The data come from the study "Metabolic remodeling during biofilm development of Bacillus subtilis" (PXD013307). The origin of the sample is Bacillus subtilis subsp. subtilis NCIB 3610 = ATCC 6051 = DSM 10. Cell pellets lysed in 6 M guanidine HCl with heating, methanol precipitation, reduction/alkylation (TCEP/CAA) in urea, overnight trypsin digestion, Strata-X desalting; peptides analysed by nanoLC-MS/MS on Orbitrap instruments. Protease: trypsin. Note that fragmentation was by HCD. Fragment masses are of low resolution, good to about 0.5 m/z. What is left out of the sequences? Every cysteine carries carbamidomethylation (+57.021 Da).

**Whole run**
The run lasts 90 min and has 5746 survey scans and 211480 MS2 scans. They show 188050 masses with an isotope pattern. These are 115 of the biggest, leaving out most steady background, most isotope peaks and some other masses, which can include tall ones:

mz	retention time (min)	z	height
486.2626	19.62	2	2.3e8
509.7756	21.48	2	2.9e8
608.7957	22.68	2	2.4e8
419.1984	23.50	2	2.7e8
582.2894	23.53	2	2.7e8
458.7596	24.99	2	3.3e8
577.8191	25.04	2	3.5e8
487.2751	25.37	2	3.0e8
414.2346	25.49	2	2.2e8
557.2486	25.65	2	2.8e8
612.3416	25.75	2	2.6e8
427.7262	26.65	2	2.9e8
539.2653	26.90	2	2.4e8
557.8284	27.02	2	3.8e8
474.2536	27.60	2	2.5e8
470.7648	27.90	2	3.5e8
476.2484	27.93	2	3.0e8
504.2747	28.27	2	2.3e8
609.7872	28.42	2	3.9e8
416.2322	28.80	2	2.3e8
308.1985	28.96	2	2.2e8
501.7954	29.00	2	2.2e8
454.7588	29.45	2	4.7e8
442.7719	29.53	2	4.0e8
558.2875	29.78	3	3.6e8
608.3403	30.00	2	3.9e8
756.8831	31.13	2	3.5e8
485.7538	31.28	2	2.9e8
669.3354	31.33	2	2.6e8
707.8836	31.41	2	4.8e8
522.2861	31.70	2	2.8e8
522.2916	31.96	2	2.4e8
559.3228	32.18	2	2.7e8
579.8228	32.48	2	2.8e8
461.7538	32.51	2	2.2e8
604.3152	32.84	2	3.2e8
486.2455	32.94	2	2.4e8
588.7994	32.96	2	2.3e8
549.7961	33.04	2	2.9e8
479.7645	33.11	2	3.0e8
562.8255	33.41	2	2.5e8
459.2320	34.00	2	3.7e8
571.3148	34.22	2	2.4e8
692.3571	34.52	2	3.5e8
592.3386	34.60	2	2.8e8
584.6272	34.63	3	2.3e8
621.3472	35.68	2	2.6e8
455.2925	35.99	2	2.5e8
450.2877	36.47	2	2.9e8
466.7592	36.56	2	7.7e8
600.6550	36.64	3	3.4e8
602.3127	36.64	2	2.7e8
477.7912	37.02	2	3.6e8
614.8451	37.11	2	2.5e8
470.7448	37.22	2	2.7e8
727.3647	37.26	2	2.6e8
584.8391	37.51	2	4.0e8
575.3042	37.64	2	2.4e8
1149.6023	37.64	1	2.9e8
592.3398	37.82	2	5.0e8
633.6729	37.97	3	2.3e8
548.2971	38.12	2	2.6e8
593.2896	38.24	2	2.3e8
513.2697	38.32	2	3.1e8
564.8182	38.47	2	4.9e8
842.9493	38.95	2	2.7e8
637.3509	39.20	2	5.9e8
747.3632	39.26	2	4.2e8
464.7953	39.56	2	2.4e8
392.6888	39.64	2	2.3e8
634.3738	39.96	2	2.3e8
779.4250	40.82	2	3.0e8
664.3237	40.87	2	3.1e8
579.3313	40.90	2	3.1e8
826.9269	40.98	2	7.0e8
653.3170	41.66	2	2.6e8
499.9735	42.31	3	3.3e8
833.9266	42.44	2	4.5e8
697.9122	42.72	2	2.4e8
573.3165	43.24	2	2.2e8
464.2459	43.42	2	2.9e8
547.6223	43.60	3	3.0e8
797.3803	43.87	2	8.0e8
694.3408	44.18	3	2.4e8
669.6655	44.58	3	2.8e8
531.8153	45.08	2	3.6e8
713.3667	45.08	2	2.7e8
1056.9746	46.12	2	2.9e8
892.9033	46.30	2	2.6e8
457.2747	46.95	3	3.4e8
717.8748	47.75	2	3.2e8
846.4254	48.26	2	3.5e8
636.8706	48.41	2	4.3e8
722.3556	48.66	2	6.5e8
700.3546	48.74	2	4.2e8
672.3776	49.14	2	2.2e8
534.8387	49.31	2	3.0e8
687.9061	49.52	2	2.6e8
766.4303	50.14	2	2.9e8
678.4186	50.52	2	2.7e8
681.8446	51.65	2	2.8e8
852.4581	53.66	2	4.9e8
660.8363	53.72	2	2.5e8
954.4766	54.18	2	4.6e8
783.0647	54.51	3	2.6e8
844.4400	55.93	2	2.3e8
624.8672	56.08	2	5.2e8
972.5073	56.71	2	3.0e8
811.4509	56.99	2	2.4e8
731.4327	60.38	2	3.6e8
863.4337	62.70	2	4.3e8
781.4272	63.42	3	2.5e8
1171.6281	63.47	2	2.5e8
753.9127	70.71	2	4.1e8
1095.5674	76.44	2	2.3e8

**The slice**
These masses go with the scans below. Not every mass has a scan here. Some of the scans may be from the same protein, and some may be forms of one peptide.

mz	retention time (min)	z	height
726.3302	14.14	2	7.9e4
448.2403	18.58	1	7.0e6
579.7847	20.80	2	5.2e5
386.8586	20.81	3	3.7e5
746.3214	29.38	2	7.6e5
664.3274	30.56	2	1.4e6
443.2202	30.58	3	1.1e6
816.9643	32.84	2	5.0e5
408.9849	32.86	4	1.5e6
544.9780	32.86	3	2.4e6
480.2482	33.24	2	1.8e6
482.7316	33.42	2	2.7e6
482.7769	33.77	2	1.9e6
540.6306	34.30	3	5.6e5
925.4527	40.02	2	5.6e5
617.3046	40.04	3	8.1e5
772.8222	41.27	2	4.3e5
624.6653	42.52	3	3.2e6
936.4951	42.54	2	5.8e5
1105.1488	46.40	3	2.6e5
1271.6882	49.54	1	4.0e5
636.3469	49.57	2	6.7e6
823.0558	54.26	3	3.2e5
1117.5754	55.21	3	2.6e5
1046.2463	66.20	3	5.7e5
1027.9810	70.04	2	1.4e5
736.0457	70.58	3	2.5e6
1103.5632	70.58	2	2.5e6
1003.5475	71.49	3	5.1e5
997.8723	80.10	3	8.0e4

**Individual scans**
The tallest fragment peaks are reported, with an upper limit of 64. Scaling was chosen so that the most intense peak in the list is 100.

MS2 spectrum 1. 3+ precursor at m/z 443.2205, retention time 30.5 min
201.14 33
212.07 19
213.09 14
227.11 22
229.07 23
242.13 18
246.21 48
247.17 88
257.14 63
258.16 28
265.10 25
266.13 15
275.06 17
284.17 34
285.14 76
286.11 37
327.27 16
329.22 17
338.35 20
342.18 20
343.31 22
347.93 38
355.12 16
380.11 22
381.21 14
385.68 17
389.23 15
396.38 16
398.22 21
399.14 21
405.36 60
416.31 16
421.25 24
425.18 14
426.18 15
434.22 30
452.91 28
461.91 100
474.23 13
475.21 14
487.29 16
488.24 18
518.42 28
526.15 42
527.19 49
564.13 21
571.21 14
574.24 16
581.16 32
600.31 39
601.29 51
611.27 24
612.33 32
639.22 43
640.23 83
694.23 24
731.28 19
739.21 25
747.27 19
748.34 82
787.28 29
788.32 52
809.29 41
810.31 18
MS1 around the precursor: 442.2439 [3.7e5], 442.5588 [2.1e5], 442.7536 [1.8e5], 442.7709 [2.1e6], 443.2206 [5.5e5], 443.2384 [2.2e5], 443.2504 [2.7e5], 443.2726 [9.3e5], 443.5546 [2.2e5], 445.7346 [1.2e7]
Peptide matches:
1. EYILDICHHK	0.99
Protein: Shikimate kinase (aroK, P37944)
Annotated peaks: y_2 284.17, y_3 421.25, y_4 581.16, y_5 694.23, y_5 2+ 347.93, y_6 809.29, y_6 2+ 405.36, y_7 2+ 461.91, y_8 2+ 518.42, b_6 747.27, y_4-NH3 564.13, b_2-H2O 275.06, a_2 265.10, y_6 M+1 810.31

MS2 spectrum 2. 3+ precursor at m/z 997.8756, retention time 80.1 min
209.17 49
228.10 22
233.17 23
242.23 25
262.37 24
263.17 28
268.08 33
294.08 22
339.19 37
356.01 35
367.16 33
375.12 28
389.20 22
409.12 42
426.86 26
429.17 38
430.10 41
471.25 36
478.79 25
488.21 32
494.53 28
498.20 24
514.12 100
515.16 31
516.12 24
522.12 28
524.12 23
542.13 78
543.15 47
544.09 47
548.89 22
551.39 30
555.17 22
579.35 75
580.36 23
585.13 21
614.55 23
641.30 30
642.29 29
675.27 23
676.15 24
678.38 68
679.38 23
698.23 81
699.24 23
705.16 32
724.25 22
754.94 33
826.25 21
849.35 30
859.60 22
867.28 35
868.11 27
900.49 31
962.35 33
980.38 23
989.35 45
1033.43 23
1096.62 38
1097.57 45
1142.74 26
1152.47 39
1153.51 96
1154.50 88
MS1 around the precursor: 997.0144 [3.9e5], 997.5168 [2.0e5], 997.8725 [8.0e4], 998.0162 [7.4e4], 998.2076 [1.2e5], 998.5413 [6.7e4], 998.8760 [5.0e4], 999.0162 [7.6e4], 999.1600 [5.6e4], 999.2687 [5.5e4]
Peptide matches:
1. [Gln->pyro-Glu]-QSIPLGVIAGFADATGGGGWGPVTTPILLSR	0.90
Protein: Probable membrane transporter protein YtnM (ytnM, O34430)
Annotated peaks: y_3 375.12, y_4 488.21, y_6 698.23, y_8 900.49, y_10 1096.62, y_10 2+ 548.89, y_11 1153.51, b_4 409.12, b_5 522.12, b_6 579.35, b_7 678.38, b_3-H2O 294.08, b_6 M+1 580.36, b_7 M+1 679.38, y_6 M+1 699.24, y_11 M+1 1154.50

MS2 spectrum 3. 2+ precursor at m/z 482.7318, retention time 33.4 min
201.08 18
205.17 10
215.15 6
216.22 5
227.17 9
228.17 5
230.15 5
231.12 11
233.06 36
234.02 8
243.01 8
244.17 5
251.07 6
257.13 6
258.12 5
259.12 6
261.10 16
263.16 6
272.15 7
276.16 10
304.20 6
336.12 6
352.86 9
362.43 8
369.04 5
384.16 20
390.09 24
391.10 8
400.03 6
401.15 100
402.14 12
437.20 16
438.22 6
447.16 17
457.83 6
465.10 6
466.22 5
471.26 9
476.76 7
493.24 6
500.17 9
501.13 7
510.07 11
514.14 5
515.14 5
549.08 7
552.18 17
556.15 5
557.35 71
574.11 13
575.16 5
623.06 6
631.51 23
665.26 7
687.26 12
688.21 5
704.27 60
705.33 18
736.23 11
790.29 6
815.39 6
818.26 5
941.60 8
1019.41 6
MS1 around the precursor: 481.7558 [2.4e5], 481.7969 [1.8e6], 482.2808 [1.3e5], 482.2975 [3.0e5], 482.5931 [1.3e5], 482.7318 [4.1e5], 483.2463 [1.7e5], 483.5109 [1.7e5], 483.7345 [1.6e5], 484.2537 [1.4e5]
Peptide matches:
1. EMFGVPER	0.99
Protein: SPbeta prophage-derived uncharacterized lipoprotein YokB (yokB, O32005)
Annotated peaks: y_2 304.20, y_3 401.15, y_4 500.17, y_5 557.35, y_6 704.27, y_6 2+ 352.86, b_2 261.10, b_4 465.10, b_7 790.29, y_3-NH3 384.16, y_6-NH3 687.26, y_7-NH3 818.26, b_2-H2O 243.01, b_3-H2O 390.09, b_4-H2O 447.16, a_2 233.06, b_3-H2O M+1 391.10, y_3 M+1 402.14, y_6-NH3 M+1 688.21, y_6 M+1 705.33

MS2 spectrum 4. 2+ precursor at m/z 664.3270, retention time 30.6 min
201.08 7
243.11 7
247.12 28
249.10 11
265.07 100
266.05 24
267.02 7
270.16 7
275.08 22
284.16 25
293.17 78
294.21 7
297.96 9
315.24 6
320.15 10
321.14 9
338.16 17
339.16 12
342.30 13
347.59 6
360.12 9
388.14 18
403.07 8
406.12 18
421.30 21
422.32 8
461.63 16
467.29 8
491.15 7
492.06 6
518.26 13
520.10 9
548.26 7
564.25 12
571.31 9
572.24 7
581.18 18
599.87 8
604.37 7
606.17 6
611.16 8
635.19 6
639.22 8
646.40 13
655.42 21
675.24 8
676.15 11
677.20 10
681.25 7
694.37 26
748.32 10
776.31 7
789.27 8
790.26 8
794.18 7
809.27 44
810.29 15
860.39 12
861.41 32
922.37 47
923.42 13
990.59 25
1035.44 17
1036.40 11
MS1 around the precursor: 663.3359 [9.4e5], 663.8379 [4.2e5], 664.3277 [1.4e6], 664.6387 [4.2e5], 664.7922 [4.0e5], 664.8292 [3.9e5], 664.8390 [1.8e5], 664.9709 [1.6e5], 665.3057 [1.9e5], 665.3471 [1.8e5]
Same neutral mass as scan 1, in a different charge state and at about the same time. Recurring here: that scan's y_2, y_3, y_4, y_5, y_5 2+, y_6, y_7 2+ and y_8 2+.
Peptide matches:
1. EYILDICHHK	0.99
Protein: Shikimate kinase (aroK, P37944)
Annotated peaks: y_2 284.16, y_3 421.30, y_4 581.18, y_5 694.37, y_5 2+ 347.59, y_6 809.27, y_7 922.37, y_7 2+ 461.63, y_8 1035.44, y_8 2+ 518.26, y_9 2+ 599.87, b_2 293.17, b_3 406.12, y_3-H2O 403.07, b_2-H2O 275.08, b_3-H2O 388.14, a_2 265.07, a_4 491.15, a_5 606.17, p-H2O 2+ 655.42, y_3 M+1 422.32, y_6 M+1 810.29, y_7 M+1 923.42, y_8 M+1 1036.40

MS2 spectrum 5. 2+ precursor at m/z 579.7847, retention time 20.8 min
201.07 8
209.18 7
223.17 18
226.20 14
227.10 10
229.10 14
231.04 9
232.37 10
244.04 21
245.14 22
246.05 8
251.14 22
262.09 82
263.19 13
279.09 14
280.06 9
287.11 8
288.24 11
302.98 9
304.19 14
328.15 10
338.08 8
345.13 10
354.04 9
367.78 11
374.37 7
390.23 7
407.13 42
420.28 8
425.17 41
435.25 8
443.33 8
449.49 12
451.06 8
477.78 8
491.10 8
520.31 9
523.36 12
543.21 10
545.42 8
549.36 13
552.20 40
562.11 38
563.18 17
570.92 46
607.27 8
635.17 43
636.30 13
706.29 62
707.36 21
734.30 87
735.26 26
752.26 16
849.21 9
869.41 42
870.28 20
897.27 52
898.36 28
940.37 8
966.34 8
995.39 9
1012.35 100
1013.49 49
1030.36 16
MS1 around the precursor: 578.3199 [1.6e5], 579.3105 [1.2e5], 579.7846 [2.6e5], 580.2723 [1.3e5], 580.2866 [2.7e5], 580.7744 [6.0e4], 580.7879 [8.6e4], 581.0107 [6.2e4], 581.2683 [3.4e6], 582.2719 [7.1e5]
Peptide matches:
1. YSRPMVYDK	0.99
Protein: SPbeta prophage-derived uncharacterized lipoprotein YokB (yokB, O32005)
Annotated peaks: y_2 262.09, y_3 425.17, y_5 2+ 328.15, y_6 752.26, y_8 995.39, b_2 251.14, b_3 407.13, b_5 635.17, b_6 734.30, b_7 897.27, b_8 1012.35, y_2-H2O 244.04, b_3-NH3 390.23, a_5 607.27, b_6 2+ or y_6-H2O 2+ 367.78, p-H2O 2+ 570.92, b_5 M+1 636.30, b_7 M+1 898.36, b_8 M+1 1013.49

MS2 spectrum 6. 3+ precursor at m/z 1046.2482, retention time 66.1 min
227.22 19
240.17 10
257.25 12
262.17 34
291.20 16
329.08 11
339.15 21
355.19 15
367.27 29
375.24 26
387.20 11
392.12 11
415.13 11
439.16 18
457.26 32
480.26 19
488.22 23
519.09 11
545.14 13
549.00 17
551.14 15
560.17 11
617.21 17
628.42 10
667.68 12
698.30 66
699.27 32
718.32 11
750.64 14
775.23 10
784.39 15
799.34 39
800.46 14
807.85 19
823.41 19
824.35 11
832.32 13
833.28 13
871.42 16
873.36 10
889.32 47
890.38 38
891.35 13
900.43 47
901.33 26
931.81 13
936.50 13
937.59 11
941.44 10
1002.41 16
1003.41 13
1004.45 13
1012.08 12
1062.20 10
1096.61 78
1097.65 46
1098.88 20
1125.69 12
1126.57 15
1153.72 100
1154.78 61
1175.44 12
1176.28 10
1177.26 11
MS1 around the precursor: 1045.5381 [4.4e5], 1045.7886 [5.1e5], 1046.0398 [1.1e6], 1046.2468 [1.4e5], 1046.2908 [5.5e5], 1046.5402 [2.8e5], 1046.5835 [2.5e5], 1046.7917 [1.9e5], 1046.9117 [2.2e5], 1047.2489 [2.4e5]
Relative to scan 2, this peptide measures about 145.12 Da heavier. The peaks in common include scan 2's y_3, y_4, y_6, y_8, y_10, y_10 2+ and y_11. Moved by the same mass: scan 2's b_7 to 823.41 (b_8 here).
Peptide matches:
1. KQSIPLGVIAGFADATGGGGWGPVTTPILLSR	0.99
Protein: Probable membrane transporter protein YtnM (ytnM, O34430)
Annotated peaks: y_2 262.17, y_3 375.24, y_4 488.22, y_6 698.30, y_7 799.34, y_8 900.43, y_10 1096.61, y_10 2+ 549.00, y_11 1153.72, y_16 2+ 784.39, b_2 257.25, b_4 457.26, b_8 823.41, b_9 936.50, b_19 2+ 871.42, b_4-H2O 439.16, b_22-H2O 2+ 1012.08, y_6 M+1 699.27, y_7 M+1 800.46, b_8 M+1 824.35, y_8 M+1 901.33, y_10 M+1 1097.65, y_11 M+1 1154.78

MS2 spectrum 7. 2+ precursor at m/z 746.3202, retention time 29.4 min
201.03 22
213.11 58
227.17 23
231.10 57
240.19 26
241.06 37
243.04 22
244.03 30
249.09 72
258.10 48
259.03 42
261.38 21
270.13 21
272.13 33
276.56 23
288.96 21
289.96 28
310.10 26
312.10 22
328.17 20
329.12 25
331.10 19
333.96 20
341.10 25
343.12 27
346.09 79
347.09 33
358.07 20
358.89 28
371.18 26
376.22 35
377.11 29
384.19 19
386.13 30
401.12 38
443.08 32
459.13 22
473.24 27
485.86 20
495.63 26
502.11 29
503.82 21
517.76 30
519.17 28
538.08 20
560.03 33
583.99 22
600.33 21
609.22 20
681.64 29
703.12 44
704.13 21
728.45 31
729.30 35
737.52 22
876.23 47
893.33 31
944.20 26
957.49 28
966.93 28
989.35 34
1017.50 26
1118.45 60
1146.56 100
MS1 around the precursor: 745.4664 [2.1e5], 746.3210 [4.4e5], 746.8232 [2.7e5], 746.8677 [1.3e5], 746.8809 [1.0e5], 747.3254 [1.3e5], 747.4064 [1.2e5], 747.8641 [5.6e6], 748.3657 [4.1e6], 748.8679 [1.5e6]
Peptide matches:
1. EECEQITEYYK	0.99
Protein: SPbeta prophage-derived uncharacterized lipoprotein YokB (yokB, O32005)
Annotated peaks: y_2 310.10, y_3 473.24, y_5 703.12, b_2-H2O 241.06, b_3-H2O 401.12, a_2 231.10, p-H2O 2+ 737.52, y_5 M+1 704.13

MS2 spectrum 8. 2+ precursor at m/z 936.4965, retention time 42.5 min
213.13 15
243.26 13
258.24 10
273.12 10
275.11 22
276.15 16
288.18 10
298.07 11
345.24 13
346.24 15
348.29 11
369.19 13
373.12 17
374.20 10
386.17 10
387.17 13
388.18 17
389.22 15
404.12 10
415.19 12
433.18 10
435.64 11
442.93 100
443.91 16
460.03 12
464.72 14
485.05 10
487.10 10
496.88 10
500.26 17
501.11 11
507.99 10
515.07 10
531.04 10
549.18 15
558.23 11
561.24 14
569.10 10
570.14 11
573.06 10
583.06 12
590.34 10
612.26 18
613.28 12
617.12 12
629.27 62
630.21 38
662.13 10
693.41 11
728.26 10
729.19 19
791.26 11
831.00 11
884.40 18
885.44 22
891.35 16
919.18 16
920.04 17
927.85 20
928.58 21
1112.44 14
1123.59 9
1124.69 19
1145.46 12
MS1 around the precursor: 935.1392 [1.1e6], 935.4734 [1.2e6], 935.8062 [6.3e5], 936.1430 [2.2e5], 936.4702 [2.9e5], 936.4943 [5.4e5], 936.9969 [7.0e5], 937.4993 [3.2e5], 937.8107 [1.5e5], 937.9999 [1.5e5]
Peptide matches:
1. VICNASVEDRVPPFLR	0.99
Protein: Ribonuclease PH (rph, P28619)
Annotated peaks: y_2 288.18, y_5 629.27, y_6 728.26, y_7 884.40, y_8 2+ 500.26, y_12 2+ 693.41, b_2 213.13, b_3 373.12, b_4 487.10, b_5 558.23, y_5-NH3 612.26, a_3 345.24

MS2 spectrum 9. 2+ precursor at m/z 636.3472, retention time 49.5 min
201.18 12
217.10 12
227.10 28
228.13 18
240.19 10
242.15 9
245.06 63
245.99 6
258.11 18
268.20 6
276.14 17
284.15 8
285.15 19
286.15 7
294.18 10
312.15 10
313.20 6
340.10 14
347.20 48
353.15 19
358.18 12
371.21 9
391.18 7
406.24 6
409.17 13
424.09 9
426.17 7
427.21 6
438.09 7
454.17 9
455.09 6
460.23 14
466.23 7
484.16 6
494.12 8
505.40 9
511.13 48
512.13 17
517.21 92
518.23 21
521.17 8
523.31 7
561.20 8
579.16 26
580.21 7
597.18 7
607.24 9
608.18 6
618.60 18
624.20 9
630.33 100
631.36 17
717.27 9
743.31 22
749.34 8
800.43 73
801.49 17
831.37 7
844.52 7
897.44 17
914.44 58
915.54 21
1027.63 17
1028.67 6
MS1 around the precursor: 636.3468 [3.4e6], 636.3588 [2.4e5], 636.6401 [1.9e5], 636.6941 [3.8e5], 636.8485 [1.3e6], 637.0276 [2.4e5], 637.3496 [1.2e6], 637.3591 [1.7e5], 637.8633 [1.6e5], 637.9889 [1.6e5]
Peptide matches:
1. EDLNGLLGLAEK	0.99
Protein: Ribonuclease PH (rph, P28619)
Annotated peaks: y_2 276.14, y_3 347.20, y_4 460.23, y_5 517.21, y_6 630.33, y_7 743.31, y_8 800.43, y_9 914.44, y_10 1027.63, b_2 245.06, b_3 358.18, y_2-H2O 258.11, b_2-H2O 227.10, b_3-H2O 340.10, b_4-H2O 454.17, b_5-H2O 511.13, b_6-H2O 624.20, a_2 217.10, y_9-NH3 or a_9 897.44, y_5 M+1 518.23, y_6 M+1 631.36, y_8 M+1 801.49, y_9 M+1 915.54, y_10 M+1 1028.67

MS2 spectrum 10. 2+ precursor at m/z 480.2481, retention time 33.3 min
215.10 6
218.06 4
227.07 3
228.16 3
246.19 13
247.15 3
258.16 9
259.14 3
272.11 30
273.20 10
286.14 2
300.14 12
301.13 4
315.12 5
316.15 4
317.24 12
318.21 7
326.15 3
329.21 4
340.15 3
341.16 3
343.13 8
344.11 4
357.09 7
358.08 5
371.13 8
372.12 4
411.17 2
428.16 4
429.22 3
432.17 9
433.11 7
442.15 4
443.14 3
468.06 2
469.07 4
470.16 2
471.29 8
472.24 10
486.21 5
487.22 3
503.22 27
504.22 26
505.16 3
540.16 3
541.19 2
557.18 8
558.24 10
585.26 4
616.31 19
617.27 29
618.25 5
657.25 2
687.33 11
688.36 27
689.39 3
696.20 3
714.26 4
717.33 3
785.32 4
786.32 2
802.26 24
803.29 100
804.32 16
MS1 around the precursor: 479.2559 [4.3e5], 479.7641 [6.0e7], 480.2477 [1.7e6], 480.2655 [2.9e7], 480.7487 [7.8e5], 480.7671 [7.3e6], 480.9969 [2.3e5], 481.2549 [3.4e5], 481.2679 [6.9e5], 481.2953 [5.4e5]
Peptide matches:
1. NMEIPEVK	0.45
2. GDNALKDAR	0.05
More than one peptide fits the precursor and some of the fragments.
Protein: SPbeta prophage-derived uncharacterized lipoprotein YokB (yokB, O32005), if the peptide is right
Annotated peaks, assuming the first: y_4 472.24, a_2 218.06, y_2 or b_2 246.19

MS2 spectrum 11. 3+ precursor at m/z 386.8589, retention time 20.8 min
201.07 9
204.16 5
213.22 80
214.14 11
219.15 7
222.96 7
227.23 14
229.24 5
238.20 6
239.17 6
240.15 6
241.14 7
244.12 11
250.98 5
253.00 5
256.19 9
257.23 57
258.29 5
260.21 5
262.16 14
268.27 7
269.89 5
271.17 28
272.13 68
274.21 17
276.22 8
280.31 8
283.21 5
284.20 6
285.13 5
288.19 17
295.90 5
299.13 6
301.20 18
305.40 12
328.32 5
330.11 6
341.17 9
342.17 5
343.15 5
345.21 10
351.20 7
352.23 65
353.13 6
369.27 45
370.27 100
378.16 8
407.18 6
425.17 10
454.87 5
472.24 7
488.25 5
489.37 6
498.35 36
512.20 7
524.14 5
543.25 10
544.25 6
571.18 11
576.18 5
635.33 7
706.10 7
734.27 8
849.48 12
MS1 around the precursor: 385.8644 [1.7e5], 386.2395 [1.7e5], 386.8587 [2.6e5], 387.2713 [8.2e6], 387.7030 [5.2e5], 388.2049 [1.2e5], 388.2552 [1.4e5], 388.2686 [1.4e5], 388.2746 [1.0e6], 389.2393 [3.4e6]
The same neutral mass as scan 5, at another charge and at about the same time. Recurring here: scan 5's b_2, b_5, b_6, y_2, y_3 and y_5 2+.
Peptide matches:
1. YSRPMVYDK	0.99
Protein: SPbeta prophage-derived uncharacterized lipoprotein YokB (yokB, O32005)
Annotated peaks: y_2 262.16, y_3 425.17, y_3 2+ 213.22, y_4 524.14, y_5 2+ 328.32, y_7 2+ 454.87, y_8 2+ 498.35, b_2 250.98, b_5 635.33, b_6 734.27

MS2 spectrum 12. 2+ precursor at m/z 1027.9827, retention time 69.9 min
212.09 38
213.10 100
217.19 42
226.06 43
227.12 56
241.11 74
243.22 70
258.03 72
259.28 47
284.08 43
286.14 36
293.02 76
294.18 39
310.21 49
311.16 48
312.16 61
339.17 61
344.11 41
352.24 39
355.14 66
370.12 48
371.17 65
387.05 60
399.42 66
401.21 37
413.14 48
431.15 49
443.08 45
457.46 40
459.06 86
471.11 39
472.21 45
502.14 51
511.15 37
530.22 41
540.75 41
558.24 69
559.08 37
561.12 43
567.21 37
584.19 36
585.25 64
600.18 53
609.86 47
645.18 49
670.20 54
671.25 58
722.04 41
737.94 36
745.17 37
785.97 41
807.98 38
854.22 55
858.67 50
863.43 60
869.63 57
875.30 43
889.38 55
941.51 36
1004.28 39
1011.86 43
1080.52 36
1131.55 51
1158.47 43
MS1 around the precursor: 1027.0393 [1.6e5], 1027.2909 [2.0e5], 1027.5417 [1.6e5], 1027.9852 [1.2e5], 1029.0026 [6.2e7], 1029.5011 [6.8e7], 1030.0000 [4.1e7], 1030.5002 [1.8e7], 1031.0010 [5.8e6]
Peptide matches: no reliable match

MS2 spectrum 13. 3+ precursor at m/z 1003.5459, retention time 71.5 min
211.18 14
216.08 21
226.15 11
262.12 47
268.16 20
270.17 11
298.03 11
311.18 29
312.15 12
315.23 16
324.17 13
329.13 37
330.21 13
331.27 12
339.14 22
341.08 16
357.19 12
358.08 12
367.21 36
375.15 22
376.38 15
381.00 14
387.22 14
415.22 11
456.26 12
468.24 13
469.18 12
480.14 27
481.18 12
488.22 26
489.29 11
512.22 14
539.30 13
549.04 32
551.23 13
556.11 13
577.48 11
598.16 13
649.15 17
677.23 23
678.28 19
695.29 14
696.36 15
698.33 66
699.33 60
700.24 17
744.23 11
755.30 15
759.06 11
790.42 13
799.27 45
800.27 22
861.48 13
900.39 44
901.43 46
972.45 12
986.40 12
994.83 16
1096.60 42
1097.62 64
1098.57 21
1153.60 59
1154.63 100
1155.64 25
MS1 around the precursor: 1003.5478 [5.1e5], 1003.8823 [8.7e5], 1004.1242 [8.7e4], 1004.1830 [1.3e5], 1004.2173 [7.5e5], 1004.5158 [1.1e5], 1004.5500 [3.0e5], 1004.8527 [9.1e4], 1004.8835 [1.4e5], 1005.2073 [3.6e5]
Against scan 2, this peptide measures about 17.01 Da heavier. Shared peaks include scan 2's y_3, y_4, y_6, y_8, y_10, y_10 2+ and y_11. Shifted by that mass: that scan's b_5 to 539.30, b_7 to 695.29.
Peptide matches:
1. QSIPLGVIAGFADATGGGGWGPVTTPILLSR	0.90
Protein: Probable membrane transporter protein YtnM (ytnM, O34430)
Annotated peaks: y_2 262.12, y_3 375.15, y_4 488.22, y_6 698.33, y_7 799.27, y_8 900.39, y_10 1096.60, y_10 2+ 549.04, y_11 1153.60, y_11 2+ 577.48, b_2 216.08, b_3 329.13, b_5 539.30, b_7 695.29, b_12 1154.63, y_3-H2O 357.19, b_8-H2O 790.42, b_9-H2O or y_18-H2O 2+ 861.48, y_4 M+1 489.29, y_7 M+1 800.27, b_12 M+1 1155.64

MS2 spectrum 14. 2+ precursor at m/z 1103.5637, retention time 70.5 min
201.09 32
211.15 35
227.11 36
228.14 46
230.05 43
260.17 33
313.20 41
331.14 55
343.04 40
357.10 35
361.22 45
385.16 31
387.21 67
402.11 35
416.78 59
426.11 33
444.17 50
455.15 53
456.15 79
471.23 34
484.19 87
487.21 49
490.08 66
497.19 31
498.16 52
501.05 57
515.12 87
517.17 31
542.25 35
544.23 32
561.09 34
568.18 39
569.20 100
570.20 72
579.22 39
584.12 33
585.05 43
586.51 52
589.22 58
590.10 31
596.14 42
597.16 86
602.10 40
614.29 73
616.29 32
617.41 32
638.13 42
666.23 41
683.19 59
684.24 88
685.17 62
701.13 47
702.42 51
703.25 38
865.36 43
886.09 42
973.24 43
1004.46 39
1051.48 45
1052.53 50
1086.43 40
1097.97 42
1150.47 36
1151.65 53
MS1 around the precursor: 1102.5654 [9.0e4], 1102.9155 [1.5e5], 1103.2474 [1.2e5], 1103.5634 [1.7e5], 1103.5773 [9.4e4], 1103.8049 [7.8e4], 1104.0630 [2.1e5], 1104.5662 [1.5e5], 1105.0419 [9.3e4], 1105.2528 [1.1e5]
Peptide matches:
1. VATDNLSPEEVADYIVETLK	0.99
Protein: Shikimate kinase (aroK, P37944)
Annotated peaks: y_2 260.17, y_3 361.22, y_4 490.08, y_5 589.22, y_6 702.42, y_7 865.36, y_9 1051.48, y_10 1150.47, b_4 387.21, b_5 501.05, b_6 614.29, b_7 701.13, b_6-H2O 596.14, b_7-H2O 683.19

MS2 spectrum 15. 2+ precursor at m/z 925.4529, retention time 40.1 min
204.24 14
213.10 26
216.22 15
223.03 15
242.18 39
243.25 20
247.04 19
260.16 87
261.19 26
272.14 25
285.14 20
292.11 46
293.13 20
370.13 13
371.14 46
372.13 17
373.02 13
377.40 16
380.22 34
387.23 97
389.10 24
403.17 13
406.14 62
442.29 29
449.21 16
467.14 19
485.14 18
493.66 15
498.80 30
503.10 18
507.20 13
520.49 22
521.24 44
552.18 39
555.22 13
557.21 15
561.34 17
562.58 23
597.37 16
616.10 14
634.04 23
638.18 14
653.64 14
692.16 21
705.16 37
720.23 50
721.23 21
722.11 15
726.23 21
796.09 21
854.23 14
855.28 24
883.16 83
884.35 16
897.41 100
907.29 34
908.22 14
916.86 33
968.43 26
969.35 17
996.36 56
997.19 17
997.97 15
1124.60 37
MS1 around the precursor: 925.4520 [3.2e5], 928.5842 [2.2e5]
Peptide matches:
1. RDDGLYYIQSSYEIK	0.99
Protein: SPbeta prophage-derived uncharacterized lipoprotein YokB (yokB, O32005)
Annotated peaks: y_2 260.16, y_3 389.10, y_4 552.18, y_6 726.23, y_7 854.23, b_2 272.14, b_3 387.23, b_5 557.21, b_6 720.23, b_7 883.16, b_8 996.36, b_8 2+ 498.80, b_9 1124.60, y_2-H2O 242.18, b_3-NH3 370.13, a_6 692.16, b_6 M+1 721.23, b_7 M+1 884.35, b_8 M+1 997.19

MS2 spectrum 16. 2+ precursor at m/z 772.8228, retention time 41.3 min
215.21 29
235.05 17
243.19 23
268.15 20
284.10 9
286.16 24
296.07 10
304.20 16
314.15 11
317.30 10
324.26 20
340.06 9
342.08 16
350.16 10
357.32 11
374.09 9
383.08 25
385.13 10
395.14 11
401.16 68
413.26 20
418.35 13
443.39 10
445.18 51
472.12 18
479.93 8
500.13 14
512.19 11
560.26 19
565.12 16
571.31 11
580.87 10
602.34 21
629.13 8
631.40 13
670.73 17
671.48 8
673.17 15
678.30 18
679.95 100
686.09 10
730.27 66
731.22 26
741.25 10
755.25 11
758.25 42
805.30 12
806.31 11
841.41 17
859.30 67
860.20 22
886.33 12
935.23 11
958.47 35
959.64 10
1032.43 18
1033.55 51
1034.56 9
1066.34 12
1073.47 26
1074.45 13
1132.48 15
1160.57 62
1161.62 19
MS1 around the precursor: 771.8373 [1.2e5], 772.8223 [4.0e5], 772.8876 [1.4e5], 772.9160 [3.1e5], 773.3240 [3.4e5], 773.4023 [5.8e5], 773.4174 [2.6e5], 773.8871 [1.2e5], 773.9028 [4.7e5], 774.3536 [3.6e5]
Peptide matches:
1. SM[Oxidation]DEMEQLFNER	0.85
2. SMDEM[Oxidation]EQLFNER	0.05
These differ only in where the modification sits.
Protein: Shikimate kinase (aroK, P37944)
Annotated peaks, assuming the first: y_2 304.20, y_3 418.35, y_4 565.12, y_5 678.30, y_8 1066.34, b_2 235.05, b_3 350.16, y_2-H2O 286.16, y_3-NH3 401.16

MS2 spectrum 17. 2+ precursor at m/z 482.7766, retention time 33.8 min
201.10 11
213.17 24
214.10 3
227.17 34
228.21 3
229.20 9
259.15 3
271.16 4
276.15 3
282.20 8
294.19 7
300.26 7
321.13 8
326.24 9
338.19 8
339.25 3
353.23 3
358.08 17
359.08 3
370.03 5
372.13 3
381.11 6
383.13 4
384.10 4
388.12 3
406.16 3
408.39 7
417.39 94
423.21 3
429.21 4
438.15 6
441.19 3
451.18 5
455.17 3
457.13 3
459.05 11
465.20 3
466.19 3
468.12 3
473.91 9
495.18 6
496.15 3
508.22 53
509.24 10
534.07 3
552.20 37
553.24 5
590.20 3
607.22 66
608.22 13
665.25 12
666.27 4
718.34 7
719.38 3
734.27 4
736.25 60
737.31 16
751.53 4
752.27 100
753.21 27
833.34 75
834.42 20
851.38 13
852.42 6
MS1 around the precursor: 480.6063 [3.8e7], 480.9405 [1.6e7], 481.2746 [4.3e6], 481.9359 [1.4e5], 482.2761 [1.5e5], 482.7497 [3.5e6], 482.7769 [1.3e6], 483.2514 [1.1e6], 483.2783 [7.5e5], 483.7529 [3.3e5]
Peptide matches:
1. IVSLGGGSFK	0.99
Protein: Shikimate kinase (aroK, P37944)
Annotated peaks: y_2 294.19, y_3 381.11, y_4 438.15, y_5 495.18, y_6 552.20, y_7 665.25, y_8 752.27, y_9 851.38, b_2 213.17, b_3 300.26, y_2-H2O 276.15, y_8-H2O 734.27, b_3-H2O 282.20, p-H2O 2+ 473.91, y_6 M+1 553.24, y_7 M+1 666.27, y_8 M+1 753.21, y_9 M+1 852.42

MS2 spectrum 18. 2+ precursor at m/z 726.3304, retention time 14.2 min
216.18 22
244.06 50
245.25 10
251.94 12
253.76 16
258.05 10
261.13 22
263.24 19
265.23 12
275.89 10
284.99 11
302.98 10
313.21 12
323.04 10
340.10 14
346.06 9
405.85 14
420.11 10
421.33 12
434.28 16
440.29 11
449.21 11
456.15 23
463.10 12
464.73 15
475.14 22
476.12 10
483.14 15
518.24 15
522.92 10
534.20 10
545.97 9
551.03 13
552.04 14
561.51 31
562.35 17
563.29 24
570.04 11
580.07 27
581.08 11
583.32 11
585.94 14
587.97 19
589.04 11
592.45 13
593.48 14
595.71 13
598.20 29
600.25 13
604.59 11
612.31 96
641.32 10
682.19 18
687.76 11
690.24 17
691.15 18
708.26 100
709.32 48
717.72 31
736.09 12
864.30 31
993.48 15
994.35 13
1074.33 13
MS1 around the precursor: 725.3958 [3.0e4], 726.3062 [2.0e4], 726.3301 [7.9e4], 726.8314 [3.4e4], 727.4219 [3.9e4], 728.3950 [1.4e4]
Peptide matches:
1. NESKEESSEEGVK	0.99
Protein: SPbeta prophage-derived uncharacterized lipoprotein YokB (yokB, O32005)
Annotated peaks: y_8 864.30, y_9 993.48, b_2 244.06, b_3-H2O 313.21, a_2 216.18, y_3 or a_3 302.98, y_10 2+ or y_5 561.51, p-H2O 2+ 717.72

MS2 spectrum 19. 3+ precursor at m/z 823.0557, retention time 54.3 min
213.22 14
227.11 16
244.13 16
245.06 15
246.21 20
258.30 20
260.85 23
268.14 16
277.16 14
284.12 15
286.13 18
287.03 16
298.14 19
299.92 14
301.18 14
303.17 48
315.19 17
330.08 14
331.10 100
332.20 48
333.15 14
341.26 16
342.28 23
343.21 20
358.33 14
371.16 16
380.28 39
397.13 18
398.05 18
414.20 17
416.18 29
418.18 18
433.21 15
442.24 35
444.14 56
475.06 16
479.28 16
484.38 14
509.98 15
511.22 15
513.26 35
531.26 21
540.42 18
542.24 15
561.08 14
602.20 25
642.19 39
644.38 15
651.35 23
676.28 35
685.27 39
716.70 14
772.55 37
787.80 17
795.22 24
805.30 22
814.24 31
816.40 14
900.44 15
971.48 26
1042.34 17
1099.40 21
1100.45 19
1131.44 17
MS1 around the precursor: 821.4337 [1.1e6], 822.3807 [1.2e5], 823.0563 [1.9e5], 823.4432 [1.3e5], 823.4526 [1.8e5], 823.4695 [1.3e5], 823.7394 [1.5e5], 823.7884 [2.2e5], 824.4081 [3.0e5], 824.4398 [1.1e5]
Peptide matches: unidentified

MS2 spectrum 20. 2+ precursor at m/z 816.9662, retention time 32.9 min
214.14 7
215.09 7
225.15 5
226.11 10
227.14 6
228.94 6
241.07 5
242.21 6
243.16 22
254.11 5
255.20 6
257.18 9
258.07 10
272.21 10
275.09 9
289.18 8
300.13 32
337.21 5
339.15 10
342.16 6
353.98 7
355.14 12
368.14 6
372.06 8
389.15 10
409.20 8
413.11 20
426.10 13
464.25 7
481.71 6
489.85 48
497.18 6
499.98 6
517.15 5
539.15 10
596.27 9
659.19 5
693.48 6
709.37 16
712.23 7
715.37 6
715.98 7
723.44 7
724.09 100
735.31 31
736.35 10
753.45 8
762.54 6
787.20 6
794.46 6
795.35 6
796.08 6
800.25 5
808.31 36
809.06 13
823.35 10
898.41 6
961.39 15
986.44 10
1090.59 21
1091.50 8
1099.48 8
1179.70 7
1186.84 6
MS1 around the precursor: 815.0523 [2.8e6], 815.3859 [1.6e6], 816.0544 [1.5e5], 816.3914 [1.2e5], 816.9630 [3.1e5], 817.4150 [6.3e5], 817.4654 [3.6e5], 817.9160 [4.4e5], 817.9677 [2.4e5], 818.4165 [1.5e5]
Peptide matches:
1. ADLLIESRPVLHNR	0.99
Protein: Shikimate kinase (aroK, P37944)
Annotated peaks: y_2 289.18, y_3 426.10, y_4 539.15, y_6 735.31, y_8 2+ 489.85, y_12 2+ 724.09, b_3 300.13, b_4 413.11, b_8 898.41, y_8-NH3 961.39, a_3 272.21, a_11 1179.70, p-H2O 2+ 808.31, y_6 M+1 736.35

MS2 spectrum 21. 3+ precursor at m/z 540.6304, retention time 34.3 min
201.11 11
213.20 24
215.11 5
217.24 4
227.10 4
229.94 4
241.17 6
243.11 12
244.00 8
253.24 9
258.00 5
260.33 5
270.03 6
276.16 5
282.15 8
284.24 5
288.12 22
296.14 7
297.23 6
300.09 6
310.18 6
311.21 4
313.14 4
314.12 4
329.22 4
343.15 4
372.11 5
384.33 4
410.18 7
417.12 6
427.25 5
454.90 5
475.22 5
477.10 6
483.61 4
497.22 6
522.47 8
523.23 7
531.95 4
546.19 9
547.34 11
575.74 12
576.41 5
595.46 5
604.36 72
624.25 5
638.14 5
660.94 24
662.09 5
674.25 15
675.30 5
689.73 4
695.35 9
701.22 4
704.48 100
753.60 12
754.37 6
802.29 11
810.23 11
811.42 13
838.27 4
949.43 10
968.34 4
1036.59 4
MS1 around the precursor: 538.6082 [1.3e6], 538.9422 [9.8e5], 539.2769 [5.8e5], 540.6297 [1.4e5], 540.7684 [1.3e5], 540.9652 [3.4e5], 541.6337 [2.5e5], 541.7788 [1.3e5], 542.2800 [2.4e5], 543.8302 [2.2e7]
Compared with scan 17, this peptide measures about 655.33 Da heavier. Recurring here: scan 17's b_2 and b_3. Shifted by that mass: that scan's y_2 to 949.43 (y_7 here), y_3 to 1036.59 (y_8 here).
Peptide matches:
1. IVSLGGGSFKQEEIR	0.99
Protein: Shikimate kinase (aroK, P37944)
Annotated peaks: y_2 288.12, y_3 417.12, y_4 546.19, y_5 674.25, y_6 802.29, y_7 949.43, y_7 2+ 475.22, y_8 1036.59, y_9 2+ 547.34, y_10 2+ 575.74, y_11 2+ 604.36, y_12 2+ 660.94, y_13 2+ 704.48, y_14 2+ 753.60, b_2 213.20, b_3 300.09, y_13-H2O 2+ 695.35, b_3-H2O 282.15, y_5 M+1 675.30

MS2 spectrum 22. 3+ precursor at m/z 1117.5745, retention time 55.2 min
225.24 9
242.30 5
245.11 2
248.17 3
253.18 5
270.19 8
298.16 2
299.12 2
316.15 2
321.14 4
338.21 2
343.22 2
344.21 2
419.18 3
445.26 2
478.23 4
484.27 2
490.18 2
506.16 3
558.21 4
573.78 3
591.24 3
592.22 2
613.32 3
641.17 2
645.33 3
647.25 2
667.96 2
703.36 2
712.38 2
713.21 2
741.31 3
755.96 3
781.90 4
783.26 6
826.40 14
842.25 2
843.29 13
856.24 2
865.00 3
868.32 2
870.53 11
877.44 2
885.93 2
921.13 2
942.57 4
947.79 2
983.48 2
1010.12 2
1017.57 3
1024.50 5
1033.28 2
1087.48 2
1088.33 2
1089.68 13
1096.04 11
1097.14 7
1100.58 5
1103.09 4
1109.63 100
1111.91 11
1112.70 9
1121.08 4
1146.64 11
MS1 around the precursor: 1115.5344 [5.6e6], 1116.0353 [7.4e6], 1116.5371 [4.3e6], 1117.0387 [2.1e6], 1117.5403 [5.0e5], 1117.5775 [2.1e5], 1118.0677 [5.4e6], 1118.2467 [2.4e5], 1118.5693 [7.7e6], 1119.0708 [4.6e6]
Peptide matches:
1. QHDELRPITFDLDFISHPEGSVLITAGNTK	0.90
Protein: Ribonuclease PH (rph, P28619)
Annotated peaks: y_4 419.18, y_5 490.18, y_14 2+ 712.38, y_15 2+ 755.96, y_17 2+ 885.93, y_3-H2O 344.21, p-H2O 3+ 1111.91

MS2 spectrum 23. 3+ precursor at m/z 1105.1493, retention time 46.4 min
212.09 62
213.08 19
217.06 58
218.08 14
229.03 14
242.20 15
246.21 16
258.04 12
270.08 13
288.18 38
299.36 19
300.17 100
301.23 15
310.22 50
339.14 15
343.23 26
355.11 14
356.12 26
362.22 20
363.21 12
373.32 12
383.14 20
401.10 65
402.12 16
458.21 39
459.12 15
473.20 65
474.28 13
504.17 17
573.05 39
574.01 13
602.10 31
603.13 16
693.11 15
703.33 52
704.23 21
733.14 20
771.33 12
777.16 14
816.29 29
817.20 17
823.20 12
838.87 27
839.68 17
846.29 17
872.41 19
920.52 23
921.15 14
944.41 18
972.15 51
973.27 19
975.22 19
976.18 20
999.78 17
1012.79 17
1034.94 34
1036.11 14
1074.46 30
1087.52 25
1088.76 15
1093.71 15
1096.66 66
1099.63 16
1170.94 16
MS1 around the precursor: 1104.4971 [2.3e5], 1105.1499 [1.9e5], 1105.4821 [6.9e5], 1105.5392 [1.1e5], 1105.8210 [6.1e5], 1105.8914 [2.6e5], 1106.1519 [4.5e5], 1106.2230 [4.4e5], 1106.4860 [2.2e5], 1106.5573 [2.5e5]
Compared with scan 7, the neutral mass is about 1821.80 Da heavier. Recurring here: that scan's y_2, y_3 and y_5.
Peptide matches:
1. LADTPNMDDCIEVYGKEECEQITEYYK	0.99
Protein: SPbeta prophage-derived uncharacterized lipoprotein YokB (yokB, O32005)
Annotated peaks: y_2 310.22, y_3 473.20, y_4 602.10, y_5 703.33, y_6 816.29, y_7 944.41, y_14 2+ 920.52, y_16 2+ 1034.94, y_18 2+ 1170.94, y_23 3+ 972.15, b_3 300.17, b_4 401.10, b_4-H2O 383.14, y_13 2+ or b_15-H2O 2+ 838.87, b_4 M+1 402.12, y_3 M+1 474.28, y_4 M+1 603.13, y_5 M+1 704.23, y_6 M+1 817.20

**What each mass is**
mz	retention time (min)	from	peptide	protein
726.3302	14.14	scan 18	NESKEESSEEGVK	yokB
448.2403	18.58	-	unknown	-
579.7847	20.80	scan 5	YSRPMVYDK	yokB
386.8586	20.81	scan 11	YSRPMVYDK	yokB
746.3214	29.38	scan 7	EECEQITEYYK	yokB
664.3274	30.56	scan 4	EYILDICHHK	aroK
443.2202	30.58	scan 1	EYILDICHHK	aroK
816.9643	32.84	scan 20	ADLLIESRPVLHNR	aroK
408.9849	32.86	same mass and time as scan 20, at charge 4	ADLLIESRPVLHNR	aroK
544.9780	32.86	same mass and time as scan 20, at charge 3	ADLLIESRPVLHNR	aroK
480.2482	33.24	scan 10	NMEIPEVK (only a guess)	yokB, if the peptide is right
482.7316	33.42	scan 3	EMFGVPER	yokB
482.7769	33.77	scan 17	IVSLGGGSFK	aroK
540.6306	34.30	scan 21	IVSLGGGSFKQEEIR	aroK
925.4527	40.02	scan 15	RDDGLYYIQSSYEIK	yokB
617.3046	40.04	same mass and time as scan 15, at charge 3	RDDGLYYIQSSYEIK	yokB
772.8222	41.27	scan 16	SM[Oxidation]DEMEQLFNER (site uncertain)	aroK
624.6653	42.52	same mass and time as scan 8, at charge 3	VICNASVEDRVPPFLR	rph
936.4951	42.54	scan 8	VICNASVEDRVPPFLR	rph
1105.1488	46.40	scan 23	LADTPNMDDCIEVYGKEECEQITEYYK	yokB
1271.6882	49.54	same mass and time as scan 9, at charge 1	EDLNGLLGLAEK	rph
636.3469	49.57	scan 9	EDLNGLLGLAEK	rph
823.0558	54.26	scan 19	unknown	-
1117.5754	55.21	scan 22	QHDELRPITFDLDFISHPEGSVLITAGNTK	rph
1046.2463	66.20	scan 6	KQSIPLGVIAGFADATGGGGWGPVTTPILLSR	ytnM
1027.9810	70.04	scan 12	unknown	-
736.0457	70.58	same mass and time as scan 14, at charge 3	VATDNLSPEEVADYIVETLK	aroK
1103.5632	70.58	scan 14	VATDNLSPEEVADYIVETLK	aroK
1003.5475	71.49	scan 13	QSIPLGVIAGFADATGGGGWGPVTTPILLSR	ytnM
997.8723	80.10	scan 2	[Gln->pyro-Glu]-QSIPLGVIAGFADATGGGGWGPVTTPILLSR	ytnM

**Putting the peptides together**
- Scans 1, 4, 14, 16, 17, 20 and 21: 6 peptides of Shikimate kinase (aroK, P37944). These scans cover residues 72-81, 85-99, 122-147 and 158-177 of its 186 residues.
- Scans 2, 6 and 13: 2 peptides of Probable membrane transporter protein YtnM (ytnM, O34430). These scans cover residues 136-167 of its 300 residues.
- Scans 3, 5, 7, 11, 15, 18 and 23: 6 peptides of SPbeta prophage-derived uncharacterized lipoprotein YokB (yokB, O32005). These scans cover residues 35-47, 53-79, 118-125, 139-153 and 187-195 of its 236 residues. Scan 10 may belong here too.
- Scans 8, 9 and 22: 3 peptides of Ribonuclease PH (rph, P28619). These scans cover residues 7-52 and 213-224 of its 245 residues.